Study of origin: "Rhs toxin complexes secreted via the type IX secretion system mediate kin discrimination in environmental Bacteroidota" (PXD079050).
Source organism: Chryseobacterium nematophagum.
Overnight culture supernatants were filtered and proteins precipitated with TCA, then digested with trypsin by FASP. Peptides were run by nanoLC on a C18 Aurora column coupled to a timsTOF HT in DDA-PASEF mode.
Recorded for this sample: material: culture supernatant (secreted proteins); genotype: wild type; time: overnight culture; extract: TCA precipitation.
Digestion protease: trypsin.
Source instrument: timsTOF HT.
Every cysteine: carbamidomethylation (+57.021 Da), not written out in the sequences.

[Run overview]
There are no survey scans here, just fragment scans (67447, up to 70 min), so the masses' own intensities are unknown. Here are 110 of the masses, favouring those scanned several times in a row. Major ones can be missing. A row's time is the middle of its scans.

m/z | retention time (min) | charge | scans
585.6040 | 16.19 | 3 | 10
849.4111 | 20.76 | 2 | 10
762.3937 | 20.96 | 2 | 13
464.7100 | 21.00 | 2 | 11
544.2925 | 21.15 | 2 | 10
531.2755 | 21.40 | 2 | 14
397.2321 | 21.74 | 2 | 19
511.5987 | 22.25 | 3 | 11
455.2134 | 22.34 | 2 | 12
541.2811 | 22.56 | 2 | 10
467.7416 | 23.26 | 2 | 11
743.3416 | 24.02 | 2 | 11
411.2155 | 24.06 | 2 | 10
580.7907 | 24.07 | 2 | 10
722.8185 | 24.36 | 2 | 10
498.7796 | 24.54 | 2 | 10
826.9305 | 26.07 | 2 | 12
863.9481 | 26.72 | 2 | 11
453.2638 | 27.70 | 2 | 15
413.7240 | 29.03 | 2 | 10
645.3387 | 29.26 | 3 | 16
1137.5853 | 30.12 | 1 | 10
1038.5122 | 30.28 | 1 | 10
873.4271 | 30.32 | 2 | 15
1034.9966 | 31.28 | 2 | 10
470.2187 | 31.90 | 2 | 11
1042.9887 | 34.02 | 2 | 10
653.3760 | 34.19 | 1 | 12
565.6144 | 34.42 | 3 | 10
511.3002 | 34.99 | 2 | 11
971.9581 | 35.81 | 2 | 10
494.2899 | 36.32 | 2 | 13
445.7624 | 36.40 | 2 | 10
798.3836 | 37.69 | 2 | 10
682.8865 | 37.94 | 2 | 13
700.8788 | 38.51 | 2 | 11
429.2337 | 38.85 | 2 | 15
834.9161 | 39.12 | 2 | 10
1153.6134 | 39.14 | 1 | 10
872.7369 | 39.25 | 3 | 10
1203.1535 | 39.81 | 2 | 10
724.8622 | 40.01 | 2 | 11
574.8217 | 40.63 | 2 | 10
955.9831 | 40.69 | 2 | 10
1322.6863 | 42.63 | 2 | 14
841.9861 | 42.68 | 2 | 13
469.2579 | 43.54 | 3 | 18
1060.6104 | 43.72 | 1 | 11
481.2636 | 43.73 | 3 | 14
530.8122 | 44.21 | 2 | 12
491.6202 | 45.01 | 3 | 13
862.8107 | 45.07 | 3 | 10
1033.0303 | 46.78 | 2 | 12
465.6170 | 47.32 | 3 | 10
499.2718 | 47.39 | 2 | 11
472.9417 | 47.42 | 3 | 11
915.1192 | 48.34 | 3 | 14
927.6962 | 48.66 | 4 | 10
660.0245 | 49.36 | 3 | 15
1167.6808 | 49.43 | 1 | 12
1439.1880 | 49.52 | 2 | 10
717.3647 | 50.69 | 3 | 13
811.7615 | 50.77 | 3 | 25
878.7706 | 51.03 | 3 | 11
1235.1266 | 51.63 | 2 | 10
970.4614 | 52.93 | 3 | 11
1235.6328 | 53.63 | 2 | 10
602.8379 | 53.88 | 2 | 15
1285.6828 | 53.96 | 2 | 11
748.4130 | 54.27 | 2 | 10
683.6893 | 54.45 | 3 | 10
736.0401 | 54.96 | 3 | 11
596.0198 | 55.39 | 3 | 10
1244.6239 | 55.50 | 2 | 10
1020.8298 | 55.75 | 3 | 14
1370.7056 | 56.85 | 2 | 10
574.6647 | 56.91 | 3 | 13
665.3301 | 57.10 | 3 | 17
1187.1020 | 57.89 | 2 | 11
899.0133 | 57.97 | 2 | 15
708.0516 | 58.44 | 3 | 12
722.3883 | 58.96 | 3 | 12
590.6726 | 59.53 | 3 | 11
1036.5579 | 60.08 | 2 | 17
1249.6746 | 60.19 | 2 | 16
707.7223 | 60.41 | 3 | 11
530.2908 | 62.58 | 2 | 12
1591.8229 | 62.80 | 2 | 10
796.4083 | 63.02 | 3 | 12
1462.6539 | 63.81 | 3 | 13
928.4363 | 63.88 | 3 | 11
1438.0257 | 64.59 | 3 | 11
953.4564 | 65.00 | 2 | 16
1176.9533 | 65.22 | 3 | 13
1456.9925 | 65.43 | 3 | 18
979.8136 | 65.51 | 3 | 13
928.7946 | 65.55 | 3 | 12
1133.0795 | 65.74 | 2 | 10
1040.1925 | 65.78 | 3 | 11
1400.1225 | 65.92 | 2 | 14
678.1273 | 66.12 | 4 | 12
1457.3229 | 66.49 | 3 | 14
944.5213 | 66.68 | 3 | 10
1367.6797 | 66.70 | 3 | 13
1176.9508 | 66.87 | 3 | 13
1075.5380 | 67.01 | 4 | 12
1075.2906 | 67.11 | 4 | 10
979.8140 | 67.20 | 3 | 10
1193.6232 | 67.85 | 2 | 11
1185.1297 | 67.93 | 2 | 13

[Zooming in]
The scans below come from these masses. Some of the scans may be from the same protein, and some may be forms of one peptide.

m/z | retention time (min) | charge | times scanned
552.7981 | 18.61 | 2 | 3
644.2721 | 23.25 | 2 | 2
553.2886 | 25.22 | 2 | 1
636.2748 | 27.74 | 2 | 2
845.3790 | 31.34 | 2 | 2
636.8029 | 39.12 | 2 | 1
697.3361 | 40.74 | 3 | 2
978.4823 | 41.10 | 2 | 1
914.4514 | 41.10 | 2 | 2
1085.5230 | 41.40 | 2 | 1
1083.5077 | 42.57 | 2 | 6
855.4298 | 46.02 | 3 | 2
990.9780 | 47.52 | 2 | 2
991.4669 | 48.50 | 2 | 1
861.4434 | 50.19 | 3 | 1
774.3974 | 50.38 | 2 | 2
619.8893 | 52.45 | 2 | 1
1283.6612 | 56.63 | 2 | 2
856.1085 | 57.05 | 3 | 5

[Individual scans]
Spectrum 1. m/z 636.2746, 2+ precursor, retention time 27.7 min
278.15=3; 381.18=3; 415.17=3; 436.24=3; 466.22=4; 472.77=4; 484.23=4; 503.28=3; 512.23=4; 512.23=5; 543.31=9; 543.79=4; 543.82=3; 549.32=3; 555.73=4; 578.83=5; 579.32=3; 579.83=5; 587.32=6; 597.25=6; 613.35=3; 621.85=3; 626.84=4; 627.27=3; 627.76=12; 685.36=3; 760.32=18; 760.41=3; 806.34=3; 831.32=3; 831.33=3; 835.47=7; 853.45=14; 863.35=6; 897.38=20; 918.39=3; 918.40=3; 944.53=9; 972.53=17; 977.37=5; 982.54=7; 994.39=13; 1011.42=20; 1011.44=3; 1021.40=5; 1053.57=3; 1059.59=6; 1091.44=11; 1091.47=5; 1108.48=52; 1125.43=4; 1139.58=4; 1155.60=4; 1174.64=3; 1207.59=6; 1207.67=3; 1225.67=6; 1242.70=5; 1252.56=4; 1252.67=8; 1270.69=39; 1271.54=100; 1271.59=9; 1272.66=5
Best candidate: YPNHYMGMMK [99%]
Assigned peaks:
278.15=3 y2; 381.18=3 unassigned; 415.17=3 int. NHY; 436.24=3 unassigned; 466.22=4 y4; 472.77=4 unassigned; 484.23=4 a4; 503.28=3 unassigned; 512.23=4 b4; 512.23=5 unassigned; 543.31=9 unassigned; 543.79=4 unassigned; 543.82=3 unassigned; 549.32=3 unassigned; 555.73=4 unassigned; 578.83=5 unassigned; 579.32=3 unassigned; 579.83=5 unassigned; 587.32=6 unassigned; 597.25=6 y5; 613.35=3 unassigned; 621.85=3 unassigned; 626.84=4 unassigned; 627.27=3 precursor-H2O 2+; 627.76=12 precursor-NH3 2+; 685.36=3 unassigned; 760.32=18 y6; 760.41=3 unassigned; 806.34=3 b6; 831.32=3 unassigned; 831.33=3 unassigned; 835.47=7 unassigned; 853.45=14 unassigned; 863.35=6 b7; 897.38=20 y7; 918.39=3 unassigned; 918.40=3 unassigned; 944.53=9 unassigned; 972.53=17 unassigned; 977.37=5 b8-NH3; 982.54=7 unassigned; 994.39=13 b8; 1011.42=20 y8; 1011.44=3 unassigned; 1021.40=5 unassigned; 1053.57=3 unassigned; 1059.59=6 unassigned; 1091.44=11 y9-NH3; 1091.47=5 unassigned; 1108.48=52 y9; 1125.43=4 b9; 1139.58=4 unassigned; 1155.60=4 unassigned; 1174.64=3 unassigned; 1207.59=6 unassigned; 1207.67=3 unassigned; 1225.67=6 unassigned; 1242.70=5 unassigned; 1252.56=4 unassigned; 1252.67=8 unassigned; 1270.69=39 unassigned; 1271.54=100 precursor; 1271.59=9 unassigned; 1272.66=5 unassigned

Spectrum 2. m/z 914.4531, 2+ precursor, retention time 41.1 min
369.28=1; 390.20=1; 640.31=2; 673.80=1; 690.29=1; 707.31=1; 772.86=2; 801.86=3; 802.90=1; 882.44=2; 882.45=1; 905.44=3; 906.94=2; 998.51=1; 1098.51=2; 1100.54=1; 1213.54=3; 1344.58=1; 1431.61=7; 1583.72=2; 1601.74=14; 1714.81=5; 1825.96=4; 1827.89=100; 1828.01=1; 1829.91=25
Best candidate: IIGLSMDTDKNSYTNR [99%]
Assigned peaks:
369.28=1 unassigned; 390.20=1 y3; 640.31=2 y5; 673.80=1 unassigned; 690.29=1 unassigned; 707.31=1 y12-H2O 2+; 772.86=2 y13 2+; 801.86=3 unassigned; 802.90=1 unassigned; 882.44=2 y7; 882.45=1 unassigned; 905.44=3 precursor-H2O 2+; 906.94=2 unassigned; 998.51=1 unassigned; 1098.51=2 y9; 1100.54=1 unassigned; 1213.54=3 y10; 1344.58=1 y11; 1431.61=7 y12; 1583.72=2 y14-H2O; 1601.74=14 y14; 1714.81=5 y15; 1825.96=4 unassigned; 1827.89=100 precursor; 1828.01=1 unassigned; 1829.91=25 unassigned

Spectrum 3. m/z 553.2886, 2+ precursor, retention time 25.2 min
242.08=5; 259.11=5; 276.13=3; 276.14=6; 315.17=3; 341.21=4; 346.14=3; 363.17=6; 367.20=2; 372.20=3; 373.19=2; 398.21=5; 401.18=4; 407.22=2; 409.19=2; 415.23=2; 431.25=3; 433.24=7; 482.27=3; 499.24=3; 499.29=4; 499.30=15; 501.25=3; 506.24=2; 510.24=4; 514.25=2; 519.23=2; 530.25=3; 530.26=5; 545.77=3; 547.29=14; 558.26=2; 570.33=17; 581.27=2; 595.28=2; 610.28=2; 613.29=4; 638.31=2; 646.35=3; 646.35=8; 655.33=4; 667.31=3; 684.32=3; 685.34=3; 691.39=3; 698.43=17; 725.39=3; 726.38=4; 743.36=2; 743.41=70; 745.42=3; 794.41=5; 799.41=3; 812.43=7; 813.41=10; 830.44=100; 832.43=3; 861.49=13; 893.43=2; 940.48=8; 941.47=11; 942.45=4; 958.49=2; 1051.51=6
Best candidate: FQSPVNTNAK [99%]
Assigned peaks:
242.08=5 unassigned; 259.11=5 b2-NH3; 276.13=3 unassigned; 276.14=6 b2; 315.17=3 y3-NH3; 341.21=4 unassigned; 346.14=3 b3-NH3; 363.17=6 b3; 367.20=2 unassigned; 372.20=3 y7 2+; 373.19=2 unassigned; 398.21=5 int. SPVN; 401.18=4 int. NTNA; 407.22=2 unassigned; 409.19=2 unassigned; 415.23=2 y4-H2O; 431.25=3 unassigned; 433.24=7 y4; 482.27=3 unassigned; 499.24=3 unassigned; 499.29=4 unassigned; 499.30=15 unassigned; 501.25=3 unassigned; 506.24=2 unassigned; 510.24=4 unassigned; 514.25=2 unassigned; 519.23=2 unassigned; 530.25=3 y5-NH3; 530.26=5 unassigned; 545.77=3 unassigned; 547.29=14 y5; 558.26=2 unassigned; 570.33=17 unassigned; 581.27=2 unassigned; 595.28=2 unassigned; 610.28=2 unassigned; 613.29=4 unassigned; 638.31=2 unassigned; 646.35=3 unassigned; 646.35=8 y6; 655.33=4 unassigned; 667.31=3 unassigned; 684.32=3 unassigned; 685.34=3 unassigned; 691.39=3 unassigned; 698.43=17 unassigned; 725.39=3 y7-H2O; 726.38=4 y7-NH3; 743.36=2 unassigned; 743.41=70 y7; 745.42=3 unassigned; 794.41=5 unassigned; 799.41=3 unassigned; 812.43=7 y8-H2O; 813.41=10 y8-NH3; 830.44=100 y8; 832.43=3 unassigned; 861.49=13 unassigned; 893.43=2 unassigned; 940.48=8 y9-H2O; 941.47=11 y9-NH3; 942.45=4 b9-NH3; 958.49=2 y9; 1051.51=6 unassigned

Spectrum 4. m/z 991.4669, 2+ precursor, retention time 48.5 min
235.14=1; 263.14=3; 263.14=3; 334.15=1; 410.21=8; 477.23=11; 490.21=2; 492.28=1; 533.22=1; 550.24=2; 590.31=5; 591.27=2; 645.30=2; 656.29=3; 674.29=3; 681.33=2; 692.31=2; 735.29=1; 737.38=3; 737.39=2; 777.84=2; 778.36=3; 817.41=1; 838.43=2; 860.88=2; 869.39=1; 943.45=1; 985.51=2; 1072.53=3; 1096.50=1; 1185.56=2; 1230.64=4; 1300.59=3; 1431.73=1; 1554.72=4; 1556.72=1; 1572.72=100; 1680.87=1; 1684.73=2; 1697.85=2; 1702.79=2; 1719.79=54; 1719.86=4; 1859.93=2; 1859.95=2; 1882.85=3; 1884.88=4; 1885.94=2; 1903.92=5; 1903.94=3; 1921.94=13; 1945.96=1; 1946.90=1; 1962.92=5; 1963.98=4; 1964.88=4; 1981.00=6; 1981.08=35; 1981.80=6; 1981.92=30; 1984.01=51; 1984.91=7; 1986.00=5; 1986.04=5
Best candidate: VYFPSSNN(+0.98)SFTFISENK [55%]; else VYFPSSN(+0.98)NSFTFISENK [45%]
Localization is not certain.
Assigned peaks (first sequence):
235.14=1 a2; 263.14=3 b2; 263.14=3 unassigned; 334.15=1 unassigned; 410.21=8 b3; 477.23=11 y4; 490.21=2 unassigned; 492.28=1 unassigned; 533.22=1 unassigned; 550.24=2 unassigned; 590.31=5 y5; 591.27=2 unassigned; 645.30=2 unassigned; 656.29=3 unassigned; 674.29=3 unassigned; 681.33=2 b6; 692.31=2 unassigned; 735.29=1 unassigned; 737.38=3 y6; 737.39=2 unassigned; 777.84=2 y14-H2O 2+; 778.36=3 y14-NH3 2+; 817.41=1 unassigned; 838.43=2 y7; 860.88=2 unassigned; 869.39=1 unassigned; 943.45=1 unassigned; 985.51=2 y8; 1072.53=3 y9; 1096.50=1 unassigned; 1185.56=2 unassigned; 1230.64=4 unassigned; 1300.59=3 unassigned; 1431.73=1 unassigned; 1554.72=4 y14-H2O; 1556.72=1 unassigned; 1572.72=100 y14; 1680.87=1 unassigned; 1684.73=2 unassigned; 1697.85=2 unassigned; 1702.79=2 y15-NH3; 1719.79=54 y15; 1719.86=4 unassigned; 1859.93=2 unassigned; 1859.95=2 unassigned; 1882.85=3 y16; 1884.88=4 unassigned; 1885.94=2 unassigned; 1903.92=5 unassigned; 1903.94=3 unassigned; 1921.94=13 unassigned; 1945.96=1 unassigned; 1946.90=1 unassigned; 1962.92=5 unassigned; 1963.98=4 unassigned; 1964.88=4 unassigned; 1981.00=6 unassigned; 1981.08=35 unassigned; 1981.80=6 unassigned; 1981.92=30 precursor; 1984.01=51 unassigned; 1984.91=7 unassigned; 1986.00=5 unassigned; 1986.04=5 unassigned

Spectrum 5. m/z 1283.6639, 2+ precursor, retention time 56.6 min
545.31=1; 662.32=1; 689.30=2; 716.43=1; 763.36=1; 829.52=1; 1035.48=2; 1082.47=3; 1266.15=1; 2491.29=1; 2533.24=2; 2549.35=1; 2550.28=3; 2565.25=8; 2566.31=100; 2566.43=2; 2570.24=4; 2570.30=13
Best candidate: IKDVIFLDEANILMSTTQDGSQK [60%]; else something unlisted [40%]
Assigned peaks:
545.31=1 unassigned; 662.32=1 y6; 689.30=2 unassigned; 716.43=1 b6; 763.36=1 y7; 829.52=1 b7; 1035.48=2 unassigned; 1082.47=3 y10; 1266.15=1 unassigned; 2491.29=1 unassigned; 2533.24=2 unassigned; 2549.35=1 unassigned; 2550.28=3 unassigned; 2565.25=8 unassigned; 2566.31=100 precursor; 2566.43=2 unassigned; 2570.24=4 unassigned; 2570.30=13 unassigned

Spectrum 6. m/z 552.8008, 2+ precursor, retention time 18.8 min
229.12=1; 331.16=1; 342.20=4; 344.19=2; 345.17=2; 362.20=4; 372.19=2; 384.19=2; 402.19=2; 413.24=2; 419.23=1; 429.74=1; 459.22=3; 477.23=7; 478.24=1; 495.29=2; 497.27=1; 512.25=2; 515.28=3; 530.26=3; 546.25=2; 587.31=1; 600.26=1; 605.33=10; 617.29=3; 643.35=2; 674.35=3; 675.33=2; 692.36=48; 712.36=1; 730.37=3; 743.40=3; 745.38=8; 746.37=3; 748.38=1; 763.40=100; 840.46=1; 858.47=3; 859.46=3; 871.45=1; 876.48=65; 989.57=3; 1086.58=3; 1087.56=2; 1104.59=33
Best candidate: DIIASKDQSK [99%]
Assigned peaks:
229.12=1 b2; 331.16=1 int. SKD; 342.20=4 b3; 344.19=2 y3-H2O; 345.17=2 y3-NH3; 362.20=4 y3; 372.19=2 int. KDQ; 384.19=2 unassigned; 402.19=2 unassigned; 413.24=2 b4; 419.23=1 unassigned; 429.74=1 y8-H2O 2+; 459.22=3 y4-H2O; 477.23=7 y4; 478.24=1 unassigned; 495.29=2 y9 2+; 497.27=1 unassigned; 512.25=2 unassigned; 515.28=3 unassigned; 530.26=3 unassigned; 546.25=2 unassigned; 587.31=1 y5-H2O; 600.26=1 unassigned; 605.33=10 y5; 617.29=3 unassigned; 643.35=2 unassigned; 674.35=3 y6-H2O; 675.33=2 y6-NH3; 692.36=48 y6; 712.36=1 unassigned; 730.37=3 unassigned; 743.40=3 b7; 745.38=8 y7-H2O; 746.37=3 y7-NH3; 748.38=1 unassigned; 763.40=100 y7; 840.46=1 unassigned; 858.47=3 y8-H2O; 859.46=3 y8-NH3; 871.45=1 b8; 876.48=65 y8; 989.57=3 y9; 1086.58=3 unassigned; 1087.56=2 unassigned; 1104.59=33 precursor

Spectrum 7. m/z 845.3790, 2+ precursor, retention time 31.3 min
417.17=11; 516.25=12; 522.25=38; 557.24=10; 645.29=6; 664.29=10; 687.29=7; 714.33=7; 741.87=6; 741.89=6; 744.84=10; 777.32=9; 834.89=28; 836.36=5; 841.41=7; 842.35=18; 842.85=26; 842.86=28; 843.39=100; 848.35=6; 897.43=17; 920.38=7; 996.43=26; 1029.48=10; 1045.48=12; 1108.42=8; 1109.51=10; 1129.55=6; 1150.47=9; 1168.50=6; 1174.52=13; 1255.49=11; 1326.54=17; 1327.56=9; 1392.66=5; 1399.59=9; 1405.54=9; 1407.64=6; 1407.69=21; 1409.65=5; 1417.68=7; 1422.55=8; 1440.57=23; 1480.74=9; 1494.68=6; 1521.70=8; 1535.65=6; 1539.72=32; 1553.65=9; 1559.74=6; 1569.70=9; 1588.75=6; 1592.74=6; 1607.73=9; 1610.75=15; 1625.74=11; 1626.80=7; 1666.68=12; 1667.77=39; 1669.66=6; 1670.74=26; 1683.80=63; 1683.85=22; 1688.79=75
Best candidate: SNTNVEM(+15.99)GATFPDYK [90%]
Assigned peaks:
417.17=11 b4; 516.25=12 b5; 522.25=38 y4; 557.24=10 unassigned; 645.29=6 b6; 664.29=10 unassigned; 687.29=7 unassigned; 714.33=7 unassigned; 741.87=6 unassigned; 741.89=6 unassigned; 744.84=10 y13 2+; 777.32=9 unassigned; 834.89=28 unassigned; 836.36=5 precursor-H2O 2+; 841.41=7 y7; 842.35=18 unassigned; 842.85=26 unassigned; 842.86=28 unassigned; 843.39=100 unassigned; 848.35=6 unassigned; 897.43=17 unassigned; 920.38=7 b9; 996.43=26 unassigned; 1029.48=10 unassigned; 1045.48=12 y9; 1108.42=8 unassigned; 1109.51=10 unassigned; 1129.55=6 unassigned; 1150.47=9 b11-H2O; 1168.50=6 b11; 1174.52=13 y10; 1255.49=11 unassigned; 1326.54=17 unassigned; 1327.56=9 unassigned; 1392.66=5 unassigned; 1399.59=9 unassigned; 1405.54=9 unassigned; 1407.64=6 unassigned; 1407.69=21 unassigned; 1409.65=5 unassigned; 1417.68=7 unassigned; 1422.55=8 unassigned; 1440.57=23 unassigned; 1480.74=9 unassigned; 1494.68=6 unassigned; 1521.70=8 unassigned; 1535.65=6 unassigned; 1539.72=32 unassigned; 1553.65=9 unassigned; 1559.74=6 unassigned; 1569.70=9 unassigned; 1588.75=6 unassigned; 1592.74=6 unassigned; 1607.73=9 unassigned; 1610.75=15 unassigned; 1625.74=11 unassigned; 1626.80=7 unassigned; 1666.68=12 unassigned; 1667.77=39 unassigned; 1669.66=6 unassigned; 1670.74=26 unassigned; 1683.80=63 unassigned; 1683.85=22 unassigned; 1688.79=75 unassigned

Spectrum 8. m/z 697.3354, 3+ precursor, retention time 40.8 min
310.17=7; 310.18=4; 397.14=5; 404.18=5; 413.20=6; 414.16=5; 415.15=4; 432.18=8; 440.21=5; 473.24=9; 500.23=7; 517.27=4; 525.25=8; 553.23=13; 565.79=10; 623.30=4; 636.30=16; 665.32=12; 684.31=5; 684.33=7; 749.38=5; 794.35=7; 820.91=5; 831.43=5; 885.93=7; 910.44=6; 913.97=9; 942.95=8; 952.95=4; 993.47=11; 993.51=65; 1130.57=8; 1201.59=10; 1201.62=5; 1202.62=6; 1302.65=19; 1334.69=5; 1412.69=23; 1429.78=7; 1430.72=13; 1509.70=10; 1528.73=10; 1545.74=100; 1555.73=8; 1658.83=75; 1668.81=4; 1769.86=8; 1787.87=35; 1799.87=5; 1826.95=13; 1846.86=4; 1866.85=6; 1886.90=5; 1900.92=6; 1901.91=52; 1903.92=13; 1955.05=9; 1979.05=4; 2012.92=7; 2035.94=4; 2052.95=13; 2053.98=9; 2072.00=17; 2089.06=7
Best candidate: STNEIDQTAHPFIYYYK [99%]
Assigned peaks:
310.17=7 y2; 310.18=4 unassigned; 397.14=5 unassigned; 404.18=5 a4; 413.20=6 unassigned; 414.16=5 b4-H2O; 415.15=4 b4-NH3; 432.18=8 b4; 440.21=5 y6-NH3 2+; 473.24=9 y3; 500.23=7 unassigned; 517.27=4 unassigned; 525.25=8 unassigned; 553.23=13 unassigned; 565.79=10 y8 2+; 623.30=4 unassigned; 636.30=16 y4; 665.32=12 unassigned; 684.31=5 unassigned; 684.33=7 unassigned; 749.38=5 y5; 794.35=7 unassigned; 820.91=5 y13-H2O 2+; 831.43=5 unassigned; 885.93=7 y14-NH3 2+; 910.44=6 unassigned; 913.97=9 unassigned; 942.95=8 y15-NH3 2+; 952.95=4 unassigned; 993.47=11 y16-NH3 2+; 993.51=65 y7; 1130.57=8 y8; 1201.59=10 y9; 1201.62=5 unassigned; 1202.62=6 unassigned; 1302.65=19 y10; 1334.69=5 unassigned; 1412.69=23 y11-H2O; 1429.78=7 unassigned; 1430.72=13 y11; 1509.70=10 unassigned; 1528.73=10 y12-NH3; 1545.74=100 y12; 1555.73=8 unassigned; 1658.83=75 y13; 1668.81=4 unassigned; 1769.86=8 y14-H2O; 1787.87=35 y14; 1799.87=5 unassigned; 1826.95=13 unassigned; 1846.86=4 unassigned; 1866.85=6 unassigned; 1886.90=5 unassigned; 1900.92=6 unassigned; 1901.91=52 y15; 1903.92=13 unassigned; 1955.05=9 unassigned; 1979.05=4 unassigned; 2012.92=7 unassigned; 2035.94=4 unassigned; 2052.95=13 unassigned; 2053.98=9 unassigned; 2072.00=17 unassigned; 2089.06=7 unassigned

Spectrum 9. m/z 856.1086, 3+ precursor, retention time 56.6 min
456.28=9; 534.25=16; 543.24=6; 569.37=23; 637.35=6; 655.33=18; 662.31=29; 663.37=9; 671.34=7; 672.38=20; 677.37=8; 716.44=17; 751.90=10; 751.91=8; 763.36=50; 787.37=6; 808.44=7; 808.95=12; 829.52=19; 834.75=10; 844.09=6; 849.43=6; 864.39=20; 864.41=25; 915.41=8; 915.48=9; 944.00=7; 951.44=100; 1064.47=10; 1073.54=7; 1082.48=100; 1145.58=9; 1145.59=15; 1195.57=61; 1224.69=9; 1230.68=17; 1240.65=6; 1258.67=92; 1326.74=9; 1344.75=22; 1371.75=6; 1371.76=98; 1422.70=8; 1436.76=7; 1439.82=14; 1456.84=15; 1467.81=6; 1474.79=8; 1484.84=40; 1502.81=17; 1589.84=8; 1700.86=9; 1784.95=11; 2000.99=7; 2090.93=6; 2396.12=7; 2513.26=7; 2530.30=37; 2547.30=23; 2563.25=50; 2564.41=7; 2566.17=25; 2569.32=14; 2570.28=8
Best candidate: IKDVIFLDEANILMSTTQDGSQK [99%]
Assigned peaks:
456.28=9 b4; 534.25=16 y5; 543.24=6 unassigned; 569.37=23 b5; 637.35=6 unassigned; 655.33=18 unassigned; 662.31=29 y6; 663.37=9 unassigned; 671.34=7 unassigned; 672.38=20 unassigned; 677.37=8 b12-H2O 2+; 716.44=17 b6; 751.90=10 unassigned; 751.91=8 unassigned; 763.36=50 y7; 787.37=6 unassigned; 808.44=7 b14 2+; 808.95=12 b14 2+ iso1; 829.52=19 b7; 834.75=10 unassigned; 844.09=6 unassigned; 849.43=6 unassigned; 864.39=20 unassigned; 864.41=25 y8; 915.41=8 unassigned; 915.48=9 unassigned; 944.00=7 b17-H2O 2+; 951.44=100 y9; 1064.47=10 y10-H2O; 1073.54=7 unassigned; 1082.48=100 y10; 1145.58=9 unassigned; 1145.59=15 unassigned; 1195.57=61 y11; 1224.69=9 unassigned; 1230.68=17 unassigned; 1240.65=6 b11-H2O; 1258.67=92 b11; 1326.74=9 unassigned; 1344.75=22 unassigned; 1371.75=6 b12; 1371.76=98 unassigned; 1422.70=8 y13; 1436.76=7 unassigned; 1439.82=14 unassigned; 1456.84=15 a13; 1467.81=6 b13-NH3; 1474.79=8 unassigned; 1484.84=40 b13; 1502.81=17 unassigned; 1589.84=8 unassigned; 1700.86=9 unassigned; 1784.95=11 unassigned; 2000.99=7 unassigned; 2090.93=6 unassigned; 2396.12=7 unassigned; 2513.26=7 unassigned; 2530.30=37 unassigned; 2547.30=23 unassigned; 2563.25=50 unassigned; 2564.41=7 unassigned; 2566.17=25 unassigned; 2569.32=14 unassigned; 2570.28=8 unassigned

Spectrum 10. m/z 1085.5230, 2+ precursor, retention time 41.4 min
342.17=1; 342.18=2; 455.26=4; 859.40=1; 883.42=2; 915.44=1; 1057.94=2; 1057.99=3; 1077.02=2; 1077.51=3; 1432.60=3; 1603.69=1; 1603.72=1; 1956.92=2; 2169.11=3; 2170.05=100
Best candidate: NVQIIGLSMDTDKNSYTN(+0.98)R [45%]; else NVQIIGLSMDTDKN(+0.98)SYTNR [40%]; else something unlisted [15%]
Localization is not certain.
Assigned peaks (first sequence):
342.17=1 unassigned; 342.18=2 b3; 455.26=4 b4; 859.40=1 unassigned; 883.42=2 y7; 915.44=1 unassigned; 1057.94=2 unassigned; 1057.99=3 unassigned; 1077.02=2 precursor-NH3 2+; 1077.51=3 unassigned; 1432.60=3 y12; 1603.69=1 unassigned; 1603.72=1 unassigned; 1956.92=2 y17; 2169.11=3 unassigned; 2170.05=100 precursor

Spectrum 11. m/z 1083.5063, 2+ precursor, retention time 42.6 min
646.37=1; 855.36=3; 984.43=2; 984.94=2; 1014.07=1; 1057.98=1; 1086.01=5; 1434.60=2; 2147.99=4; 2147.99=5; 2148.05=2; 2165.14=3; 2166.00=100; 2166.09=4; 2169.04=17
Best candidate: VVIFWSSTCSHCESELPK [60%]; else something unlisted [40%]
Assigned peaks:
646.37=1 unassigned; 855.36=3 unassigned; 984.43=2 y16 2+; 984.94=2 y16 2+ iso1; 1014.07=1 unassigned; 1057.98=1 unassigned; 1086.01=5 unassigned; 1434.60=2 y12; 2147.99=4 unassigned; 2147.99=5 unassigned; 2148.05=2 unassigned; 2165.14=3 unassigned; 2166.00=100 precursor; 2166.09=4 unassigned; 2169.04=17 unassigned

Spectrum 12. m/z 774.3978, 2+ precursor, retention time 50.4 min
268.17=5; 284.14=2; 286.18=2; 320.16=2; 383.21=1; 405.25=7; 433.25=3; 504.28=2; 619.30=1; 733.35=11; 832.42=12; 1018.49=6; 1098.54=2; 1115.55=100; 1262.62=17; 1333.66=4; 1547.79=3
Best candidate: ITAFPWVNDSELR [99%]
Assigned peaks:
268.17=5 b3-H2O; 284.14=2 int. PW; 286.18=2 b3; 320.16=2 int. TAF; 383.21=1 int. PWV; 405.25=7 a4; 433.25=3 b4; 504.28=2 y4; 619.30=1 y5; 733.35=11 y6; 832.42=12 y7; 1018.49=6 y8; 1098.54=2 unassigned; 1115.55=100 y9; 1262.62=17 y10; 1333.66=4 y11; 1547.79=3 precursor

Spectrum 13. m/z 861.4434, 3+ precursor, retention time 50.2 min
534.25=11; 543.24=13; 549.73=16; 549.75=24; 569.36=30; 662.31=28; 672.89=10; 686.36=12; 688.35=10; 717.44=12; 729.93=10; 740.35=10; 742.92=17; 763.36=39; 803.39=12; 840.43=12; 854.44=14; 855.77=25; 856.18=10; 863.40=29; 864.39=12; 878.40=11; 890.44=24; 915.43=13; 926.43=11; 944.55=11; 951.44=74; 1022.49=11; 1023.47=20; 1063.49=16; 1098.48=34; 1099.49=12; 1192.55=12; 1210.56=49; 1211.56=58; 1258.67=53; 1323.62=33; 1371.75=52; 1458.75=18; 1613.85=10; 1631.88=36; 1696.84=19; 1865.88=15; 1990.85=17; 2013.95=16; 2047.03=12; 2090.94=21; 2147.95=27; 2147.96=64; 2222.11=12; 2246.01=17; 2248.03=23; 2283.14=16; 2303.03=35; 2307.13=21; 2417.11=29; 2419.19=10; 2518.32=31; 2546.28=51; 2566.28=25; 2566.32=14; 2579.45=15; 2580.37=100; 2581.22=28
Compared with scan 9, the neutral mass is about 16.00 Da heavier. Shared peaks include that scan's b5, b11, b12, y5, y6, y7 and y9. Shifted by that mass: scan 9's y10 to 1098.48, y11 to 1211.56.
Best candidate: IKDVIFLDEANILM(+15.99)STTQDGSQK [90%]
Assigned peaks:
534.25=11 y5; 543.24=13 unassigned; 549.73=16 unassigned; 549.75=24 y10 2+; 569.36=30 b5; 662.31=28 y6; 672.89=10 unassigned; 686.36=12 unassigned; 688.35=10 unassigned; 717.44=12 unassigned; 729.93=10 unassigned; 740.35=10 unassigned; 742.92=17 b13 2+; 763.36=39 y7; 803.39=12 unassigned; 840.43=12 unassigned; 854.44=14 unassigned; 855.77=25 precursor-NH3 3+; 856.18=10 unassigned; 863.40=29 unassigned; 864.39=12 unassigned; 878.40=11 unassigned; 890.44=24 unassigned; 915.43=13 unassigned; 926.43=11 unassigned; 944.55=11 b8; 951.44=74 y9; 1022.49=11 unassigned; 1023.47=20 unassigned; 1063.49=16 unassigned; 1098.48=34 y10; 1099.49=12 unassigned; 1192.55=12 unassigned; 1210.56=49 unassigned; 1211.56=58 y11; 1258.67=53 b11; 1323.62=33 unassigned; 1371.75=52 b12; 1458.75=18 unassigned; 1613.85=10 b14-H2O; 1631.88=36 b14; 1696.84=19 unassigned; 1865.88=15 unassigned; 1990.85=17 unassigned; 2013.95=16 y18; 2047.03=12 unassigned; 2090.94=21 unassigned; 2147.95=27 unassigned; 2147.96=64 unassigned; 2222.11=12 unassigned; 2246.01=17 unassigned; 2248.03=23 unassigned; 2283.14=16 unassigned; 2303.03=35 unassigned; 2307.13=21 unassigned; 2417.11=29 unassigned; 2419.19=10 b22-NH3; 2518.32=31 unassigned; 2546.28=51 unassigned; 2566.28=25 unassigned; 2566.32=14 unassigned; 2579.45=15 unassigned; 2580.37=100 unassigned; 2581.22=28 unassigned

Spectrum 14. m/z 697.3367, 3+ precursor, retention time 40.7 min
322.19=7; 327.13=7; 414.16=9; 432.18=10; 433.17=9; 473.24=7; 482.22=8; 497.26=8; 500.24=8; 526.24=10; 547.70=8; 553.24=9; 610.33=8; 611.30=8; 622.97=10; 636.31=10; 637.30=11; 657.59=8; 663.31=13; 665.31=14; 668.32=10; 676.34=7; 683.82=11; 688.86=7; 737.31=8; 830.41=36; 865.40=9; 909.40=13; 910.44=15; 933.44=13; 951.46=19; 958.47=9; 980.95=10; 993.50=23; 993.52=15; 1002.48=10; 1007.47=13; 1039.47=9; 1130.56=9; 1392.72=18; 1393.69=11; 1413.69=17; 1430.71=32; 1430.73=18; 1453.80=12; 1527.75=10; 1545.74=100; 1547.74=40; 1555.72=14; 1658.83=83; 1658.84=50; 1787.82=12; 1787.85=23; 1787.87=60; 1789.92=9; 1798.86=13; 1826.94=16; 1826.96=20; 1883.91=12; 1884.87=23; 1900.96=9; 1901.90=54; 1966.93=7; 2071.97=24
The same precursor as scan 8 and at about the same time. The peaks in common include scan 8's y4, y7, y8, y11, y12, y13, y14 and y15.
Best candidate: STNEIDQTAHPFIYYYK [99%]
Assigned peaks:
322.19=7 unassigned; 327.13=7 unassigned; 414.16=9 b4-H2O; 432.18=10 b4; 433.17=9 unassigned; 473.24=7 y3; 482.22=8 unassigned; 497.26=8 y7 2+; 500.24=8 unassigned; 526.24=10 unassigned; 547.70=8 unassigned; 553.24=9 unassigned; 610.33=8 unassigned; 611.30=8 unassigned; 622.97=10 unassigned; 636.31=10 y4; 637.30=11 unassigned; 657.59=8 unassigned; 663.31=13 unassigned; 665.31=14 unassigned; 668.32=10 unassigned; 676.34=7 unassigned; 683.82=11 unassigned; 688.86=7 unassigned; 737.31=8 unassigned; 830.41=36 unassigned; 865.40=9 unassigned; 909.40=13 unassigned; 910.44=15 unassigned; 933.44=13 unassigned; 951.46=19 y15 2+; 958.47=9 unassigned; 980.95=10 unassigned; 993.50=23 y7; 993.52=15 unassigned; 1002.48=10 unassigned; 1007.47=13 unassigned; 1039.47=9 unassigned; 1130.56=9 y8; 1392.72=18 unassigned; 1393.69=11 unassigned; 1413.69=17 y11-NH3; 1430.71=32 y11; 1430.73=18 unassigned; 1453.80=12 unassigned; 1527.75=10 y12-H2O; 1545.74=100 y12; 1547.74=40 unassigned; 1555.72=14 unassigned; 1658.83=83 y13; 1658.84=50 unassigned; 1787.82=12 unassigned; 1787.85=23 unassigned; 1787.87=60 y14; 1789.92=9 unassigned; 1798.86=13 unassigned; 1826.94=16 unassigned; 1826.96=20 unassigned; 1883.91=12 y15-H2O; 1884.87=23 y15-NH3; 1900.96=9 unassigned; 1901.90=54 y15; 1966.93=7 unassigned; 2071.97=24 unassigned

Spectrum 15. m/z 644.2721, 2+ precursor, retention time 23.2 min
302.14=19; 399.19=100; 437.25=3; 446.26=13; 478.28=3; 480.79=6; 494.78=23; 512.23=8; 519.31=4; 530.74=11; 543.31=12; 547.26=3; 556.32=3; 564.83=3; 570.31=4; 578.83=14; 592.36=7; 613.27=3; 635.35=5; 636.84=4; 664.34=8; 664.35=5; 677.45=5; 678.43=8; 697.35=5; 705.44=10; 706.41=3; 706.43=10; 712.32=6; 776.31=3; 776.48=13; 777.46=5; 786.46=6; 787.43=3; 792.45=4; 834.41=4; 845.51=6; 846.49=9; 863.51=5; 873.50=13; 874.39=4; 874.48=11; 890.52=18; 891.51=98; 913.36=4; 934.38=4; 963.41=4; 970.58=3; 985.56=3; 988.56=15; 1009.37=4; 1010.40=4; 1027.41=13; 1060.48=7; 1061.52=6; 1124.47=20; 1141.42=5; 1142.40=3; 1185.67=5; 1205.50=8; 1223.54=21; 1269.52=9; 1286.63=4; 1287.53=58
Relative to scan 1, this peptide measures about 16.00 Da heavier. Recurring here: that scan's b4. Shifted by that mass: scan 1's b8 to 1010.40, b9 to 1141.42, y6 to 776.31, y7 to 913.36, y8 to 1027.41.
Best candidate: YPNHYM(+15.99)GMMK [60%]; else YPNHYMGM(+15.99)MK [15%]; else YPNHYMGMM(+15.99)K [15%]
Localization is not certain.
Assigned peaks (first sequence):
302.14=19 unassigned; 399.19=100 unassigned; 437.25=3 unassigned; 446.26=13 unassigned; 478.28=3 unassigned; 480.79=6 unassigned; 494.78=23 unassigned; 512.23=8 b4; 519.31=4 unassigned; 530.74=11 unassigned; 543.31=12 unassigned; 547.26=3 unassigned; 556.32=3 unassigned; 564.83=3 unassigned; 570.31=4 unassigned; 578.83=14 unassigned; 592.36=7 unassigned; 613.27=3 unassigned; 635.35=5 unassigned; 636.84=4 unassigned; 664.34=8 unassigned; 664.35=5 unassigned; 677.45=5 unassigned; 678.43=8 unassigned; 697.35=5 unassigned; 705.44=10 unassigned; 706.41=3 unassigned; 706.43=10 unassigned; 712.32=6 y6-CH4SO; 776.31=3 y6; 776.48=13 unassigned; 777.46=5 unassigned; 786.46=6 unassigned; 787.43=3 unassigned; 792.45=4 unassigned; 834.41=4 unassigned; 845.51=6 unassigned; 846.49=9 unassigned; 863.51=5 unassigned; 873.50=13 unassigned; 874.39=4 unassigned; 874.48=11 unassigned; 890.52=18 unassigned; 891.51=98 unassigned; 913.36=4 y7; 934.38=4 unassigned; 963.41=4 unassigned; 970.58=3 unassigned; 985.56=3 unassigned; 988.56=15 unassigned; 1009.37=4 unassigned; 1010.40=4 b8; 1027.41=13 y8; 1060.48=7 unassigned; 1061.52=6 unassigned; 1124.47=20 y9; 1141.42=5 b9; 1142.40=3 unassigned; 1185.67=5 unassigned; 1205.50=8 unassigned; 1223.54=21 unassigned; 1269.52=9 unassigned; 1286.63=4 unassigned; 1287.53=58 precursor

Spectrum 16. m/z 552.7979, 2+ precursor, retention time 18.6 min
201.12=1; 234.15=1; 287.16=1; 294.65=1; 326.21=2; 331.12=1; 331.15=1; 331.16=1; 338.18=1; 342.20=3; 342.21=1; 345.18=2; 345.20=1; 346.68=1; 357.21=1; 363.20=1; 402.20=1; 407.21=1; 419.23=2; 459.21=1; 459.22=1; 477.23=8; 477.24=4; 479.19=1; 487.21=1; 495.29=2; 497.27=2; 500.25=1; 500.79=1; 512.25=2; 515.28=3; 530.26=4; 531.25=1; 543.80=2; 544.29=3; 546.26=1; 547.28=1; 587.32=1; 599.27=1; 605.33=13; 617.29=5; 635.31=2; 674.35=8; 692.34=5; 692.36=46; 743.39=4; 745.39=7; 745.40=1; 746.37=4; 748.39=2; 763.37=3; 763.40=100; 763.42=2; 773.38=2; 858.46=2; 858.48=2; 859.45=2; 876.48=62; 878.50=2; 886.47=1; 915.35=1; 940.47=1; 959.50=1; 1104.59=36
The same precursor as scan 6 and at about the same time. Recurring here: scan 6's b3, b7, y4, y5, y6, y7, y8 and y9 2+.
Best candidate: DIIASKDQSK [99%]
Assigned peaks:
201.12=1 a2; 234.15=1 y2; 287.16=1 unassigned; 294.65=1 y5-NH3 2+; 326.21=2 unassigned; 331.12=1 int. DQS; 331.15=1 unassigned; 331.16=1 int. SKD; 338.18=1 unassigned; 342.20=3 b3; 342.21=1 unassigned; 345.18=2 y3-NH3; 345.20=1 unassigned; 346.68=1 y6 2+; 357.21=1 unassigned; 363.20=1 b7-H2O 2+; 402.20=1 int. ASKD; 407.21=1 unassigned; 419.23=2 unassigned; 459.21=1 unassigned; 459.22=1 y4-H2O; 477.23=8 y4; 477.24=4 unassigned; 479.19=1 unassigned; 487.21=1 unassigned; 495.29=2 y9 2+; 497.27=2 unassigned; 500.25=1 unassigned; 500.79=1 unassigned; 512.25=2 unassigned; 515.28=3 unassigned; 530.26=4 unassigned; 531.25=1 unassigned; 543.80=2 precursor-H2O 2+; 544.29=3 precursor-NH3 2+; 546.26=1 unassigned; 547.28=1 unassigned; 587.32=1 y5-H2O; 599.27=1 unassigned; 605.33=13 y5; 617.29=5 unassigned; 635.31=2 unassigned; 674.35=8 y6-H2O; 692.34=5 unassigned; 692.36=46 y6; 743.39=4 b7; 745.39=7 y7-H2O; 745.40=1 unassigned; 746.37=4 y7-NH3; 748.39=2 unassigned; 763.37=3 unassigned; 763.40=100 y7; 763.42=2 unassigned; 773.38=2 unassigned; 858.46=2 y8-H2O; 858.48=2 unassigned; 859.45=2 y8-NH3; 876.48=62 y8; 878.50=2 unassigned; 886.47=1 unassigned; 915.35=1 unassigned; 940.47=1 b9-H2O; 959.50=1 unassigned; 1104.59=36 precursor

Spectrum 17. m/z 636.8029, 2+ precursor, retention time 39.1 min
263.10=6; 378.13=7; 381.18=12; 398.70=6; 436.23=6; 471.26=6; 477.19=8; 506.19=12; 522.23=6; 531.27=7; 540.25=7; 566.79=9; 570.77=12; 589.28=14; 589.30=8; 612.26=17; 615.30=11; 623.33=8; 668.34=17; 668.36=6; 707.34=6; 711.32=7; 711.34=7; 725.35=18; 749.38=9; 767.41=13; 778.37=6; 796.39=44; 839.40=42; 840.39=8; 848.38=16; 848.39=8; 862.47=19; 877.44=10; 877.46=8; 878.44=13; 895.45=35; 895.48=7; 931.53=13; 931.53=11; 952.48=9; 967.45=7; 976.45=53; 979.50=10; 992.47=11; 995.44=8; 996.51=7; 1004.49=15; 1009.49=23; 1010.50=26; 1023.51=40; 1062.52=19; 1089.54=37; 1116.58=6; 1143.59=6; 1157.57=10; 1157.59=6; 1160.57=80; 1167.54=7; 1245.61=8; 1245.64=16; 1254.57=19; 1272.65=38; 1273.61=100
Best candidate: no confident match

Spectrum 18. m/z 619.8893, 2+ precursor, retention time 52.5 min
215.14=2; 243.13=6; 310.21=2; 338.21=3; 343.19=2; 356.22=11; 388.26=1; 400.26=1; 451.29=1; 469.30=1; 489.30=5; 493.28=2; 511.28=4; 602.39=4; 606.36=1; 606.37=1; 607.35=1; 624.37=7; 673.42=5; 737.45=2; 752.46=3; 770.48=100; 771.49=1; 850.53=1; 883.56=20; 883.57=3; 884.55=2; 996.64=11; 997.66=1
Best candidate: ELILPALTQIK [99%]
Assigned peaks:
215.14=2 a2; 243.13=6 b2; 310.21=2 unassigned; 338.21=3 b3-H2O; 343.19=2 int. LTQ; 356.22=11 b3; 388.26=1 y3; 400.26=1 unassigned; 451.29=1 b4-H2O; 469.30=1 b4; 489.30=5 y4; 493.28=2 unassigned; 511.28=4 int. PALTQ; 602.39=4 y5; 606.36=1 unassigned; 606.37=1 unassigned; 607.35=1 unassigned; 624.37=7 int. PALTQI; 673.42=5 y6; 737.45=2 unassigned; 752.46=3 y7-H2O; 770.48=100 y7; 771.49=1 unassigned; 850.53=1 unassigned; 883.56=20 y8; 883.57=3 unassigned; 884.55=2 unassigned; 996.64=11 y9; 997.66=1 unassigned

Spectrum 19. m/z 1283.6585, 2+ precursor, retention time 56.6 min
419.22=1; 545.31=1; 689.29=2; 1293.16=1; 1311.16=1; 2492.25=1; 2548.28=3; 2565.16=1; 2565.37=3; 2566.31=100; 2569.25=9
Best candidate: IKDVIFLDEANILMSTTQDGSQK [60%]; else something unlisted [40%]
Assigned peaks:
419.22=1 y4; 545.31=1 unassigned; 689.29=2 unassigned; 1293.16=1 unassigned; 1311.16=1 unassigned; 2492.25=1 unassigned; 2548.28=3 unassigned; 2565.16=1 unassigned; 2565.37=3 unassigned; 2566.31=100 precursor; 2569.25=9 unassigned

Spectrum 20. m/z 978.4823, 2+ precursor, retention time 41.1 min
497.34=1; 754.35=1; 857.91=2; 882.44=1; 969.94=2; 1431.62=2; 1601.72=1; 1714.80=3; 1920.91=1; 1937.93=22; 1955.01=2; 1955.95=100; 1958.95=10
Compared with scan 2, the neutral mass is about 128.06 Da heavier. Recurring here: that scan's y7, y12, y14 and y15.
Best candidate: QIIGLSMDTDKNSYTNR [90%]
Assigned peaks:
497.34=1 unassigned; 754.35=1 y6; 857.91=2 y15 2+; 882.44=1 y7; 969.94=2 unassigned; 1431.62=2 y12; 1601.72=1 y14; 1714.80=3 y15; 1920.91=1 unassigned; 1937.93=22 unassigned; 1955.01=2 unassigned; 1955.95=100 precursor; 1958.95=10 unassigned

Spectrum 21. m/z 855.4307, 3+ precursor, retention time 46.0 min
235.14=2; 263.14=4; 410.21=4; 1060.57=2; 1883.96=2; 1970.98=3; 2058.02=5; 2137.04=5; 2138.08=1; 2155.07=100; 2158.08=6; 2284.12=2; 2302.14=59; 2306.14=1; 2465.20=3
Best candidate: VYFPSSNNSFTFISENKNVEIK [90%]
Assigned peaks:
235.14=2 a2; 263.14=4 b2; 410.21=4 b3; 1060.57=2 y9; 1883.96=2 y16; 1970.98=3 y17; 2058.02=5 y18; 2137.04=5 y19-H2O; 2138.08=1 unassigned; 2155.07=100 y19; 2158.08=6 unassigned; 2284.12=2 y20-H2O; 2302.14=59 y20; 2306.14=1 unassigned; 2465.20=3 y21

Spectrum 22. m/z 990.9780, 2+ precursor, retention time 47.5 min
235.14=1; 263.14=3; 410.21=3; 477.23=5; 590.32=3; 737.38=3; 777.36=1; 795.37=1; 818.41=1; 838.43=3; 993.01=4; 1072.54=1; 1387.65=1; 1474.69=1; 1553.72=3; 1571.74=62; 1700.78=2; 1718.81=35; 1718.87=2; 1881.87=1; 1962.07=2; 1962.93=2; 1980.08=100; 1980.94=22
Against scan 21, this peptide measures about 583.33 Da lighter. Shared peaks include that scan's b2 and b3. Moved by the same mass: that scan's y9 to 477.23 (y4 here), y17 to 1387.65 (y12 here), y18 to 1474.69 (y13 here), y19 to 1571.74 (y14 here), y20 to 1718.81 (y15 here).
Best candidate: VYFPSSNNSFTFISENK [99%]
Assigned peaks:
235.14=1 a2; 263.14=3 b2; 410.21=3 b3; 477.23=5 y4; 590.32=3 y5; 737.38=3 y6; 777.36=1 b7-H2O; 795.37=1 b7; 818.41=1 unassigned; 838.43=3 y7; 993.01=4 unassigned; 1072.54=1 y9; 1387.65=1 y12; 1474.69=1 y13; 1553.72=3 y14-H2O; 1571.74=62 y14; 1700.78=2 y15-H2O; 1718.81=35 y15; 1718.87=2 unassigned; 1881.87=1 y16; 1962.07=2 unassigned; 1962.93=2 unassigned; 1980.08=100 unassigned; 1980.94=22 precursor

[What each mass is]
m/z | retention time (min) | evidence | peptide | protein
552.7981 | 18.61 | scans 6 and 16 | DIIASKDQSK | TlpA family protein disulfide reductase (A0A3M7LEG8)
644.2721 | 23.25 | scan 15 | YPNHYM(+15.99)GMMK (site uncertain) | TlpA family protein disulfide reductase (A0A3M7LEG8)
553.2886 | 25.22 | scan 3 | FQSPVNTNAK | TlpA family protein disulfide reductase (A0A3M7LEG8)
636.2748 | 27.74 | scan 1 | YPNHYMGMMK | TlpA family protein disulfide reductase (A0A3M7LEG8)
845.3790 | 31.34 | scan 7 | SNTNVEM(+15.99)GATFPDYK | TlpA family protein disulfide reductase (A0A3M7LEG8)
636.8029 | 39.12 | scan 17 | no label | -
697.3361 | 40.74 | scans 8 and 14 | STNEIDQTAHPFIYYYK | TlpA family protein disulfide reductase (A0A3M7LEG8)
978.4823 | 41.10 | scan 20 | QIIGLSMDTDKNSYTNR | TlpA family protein disulfide reductase (A0A3M7LEG8)
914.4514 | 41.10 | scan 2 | IIGLSMDTDKNSYTNR | TlpA family protein disulfide reductase (A0A3M7LEG8)
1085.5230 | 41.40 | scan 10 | NVQIIGLSMDTDKNSYTN(+0.98)R (site uncertain) | TlpA family protein disulfide reductase (A0A3M7LEG8)
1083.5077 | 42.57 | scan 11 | VVIFWSSTCSHCESELPK (uncertain) | TlpA family protein disulfide reductase (A0A3M7LEG8), if the peptide is right
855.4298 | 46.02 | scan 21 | VYFPSSNNSFTFISENKNVEIK | TlpA family protein disulfide reductase (A0A3M7LEG8)
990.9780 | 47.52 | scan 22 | VYFPSSNNSFTFISENK | TlpA family protein disulfide reductase (A0A3M7LEG8)
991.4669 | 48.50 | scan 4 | VYFPSSNN(+0.98)SFTFISENK (site uncertain) | TlpA family protein disulfide reductase (A0A3M7LEG8)
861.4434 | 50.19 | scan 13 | IKDVIFLDEANILM(+15.99)STTQDGSQK | TlpA family protein disulfide reductase (A0A3M7LEG8)
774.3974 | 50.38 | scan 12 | ITAFPWVNDSELR | TlpA family protein disulfide reductase (A0A3M7LEG8)
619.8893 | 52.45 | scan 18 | ELILPALTQIK | TlpA family protein disulfide reductase (A0A3M7LEG8)
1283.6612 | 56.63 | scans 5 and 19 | IKDVIFLDEANILMSTTQDGSQK (uncertain) | TlpA family protein disulfide reductase (A0A3M7LEG8), if the peptide is right
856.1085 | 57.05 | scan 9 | IKDVIFLDEANILMSTTQDGSQK | TlpA family protein disulfide reductase (A0A3M7LEG8)

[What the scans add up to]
- Scans 1, 2, 3, 4, 6, 7, 8, 9, 10, 12, 13, 14, 15, 16, 18, 20, 21 and 22: 13 peptides of TlpA family protein disulfide reductase (D1632_04710, A0A3M7LEG8). These scans cover residues 45-54, 62-93, 101-123, 125-135, 158-174, 289-313 and 353-384 of its 428 residues. Scans 5, 11 and 19 may belong here too.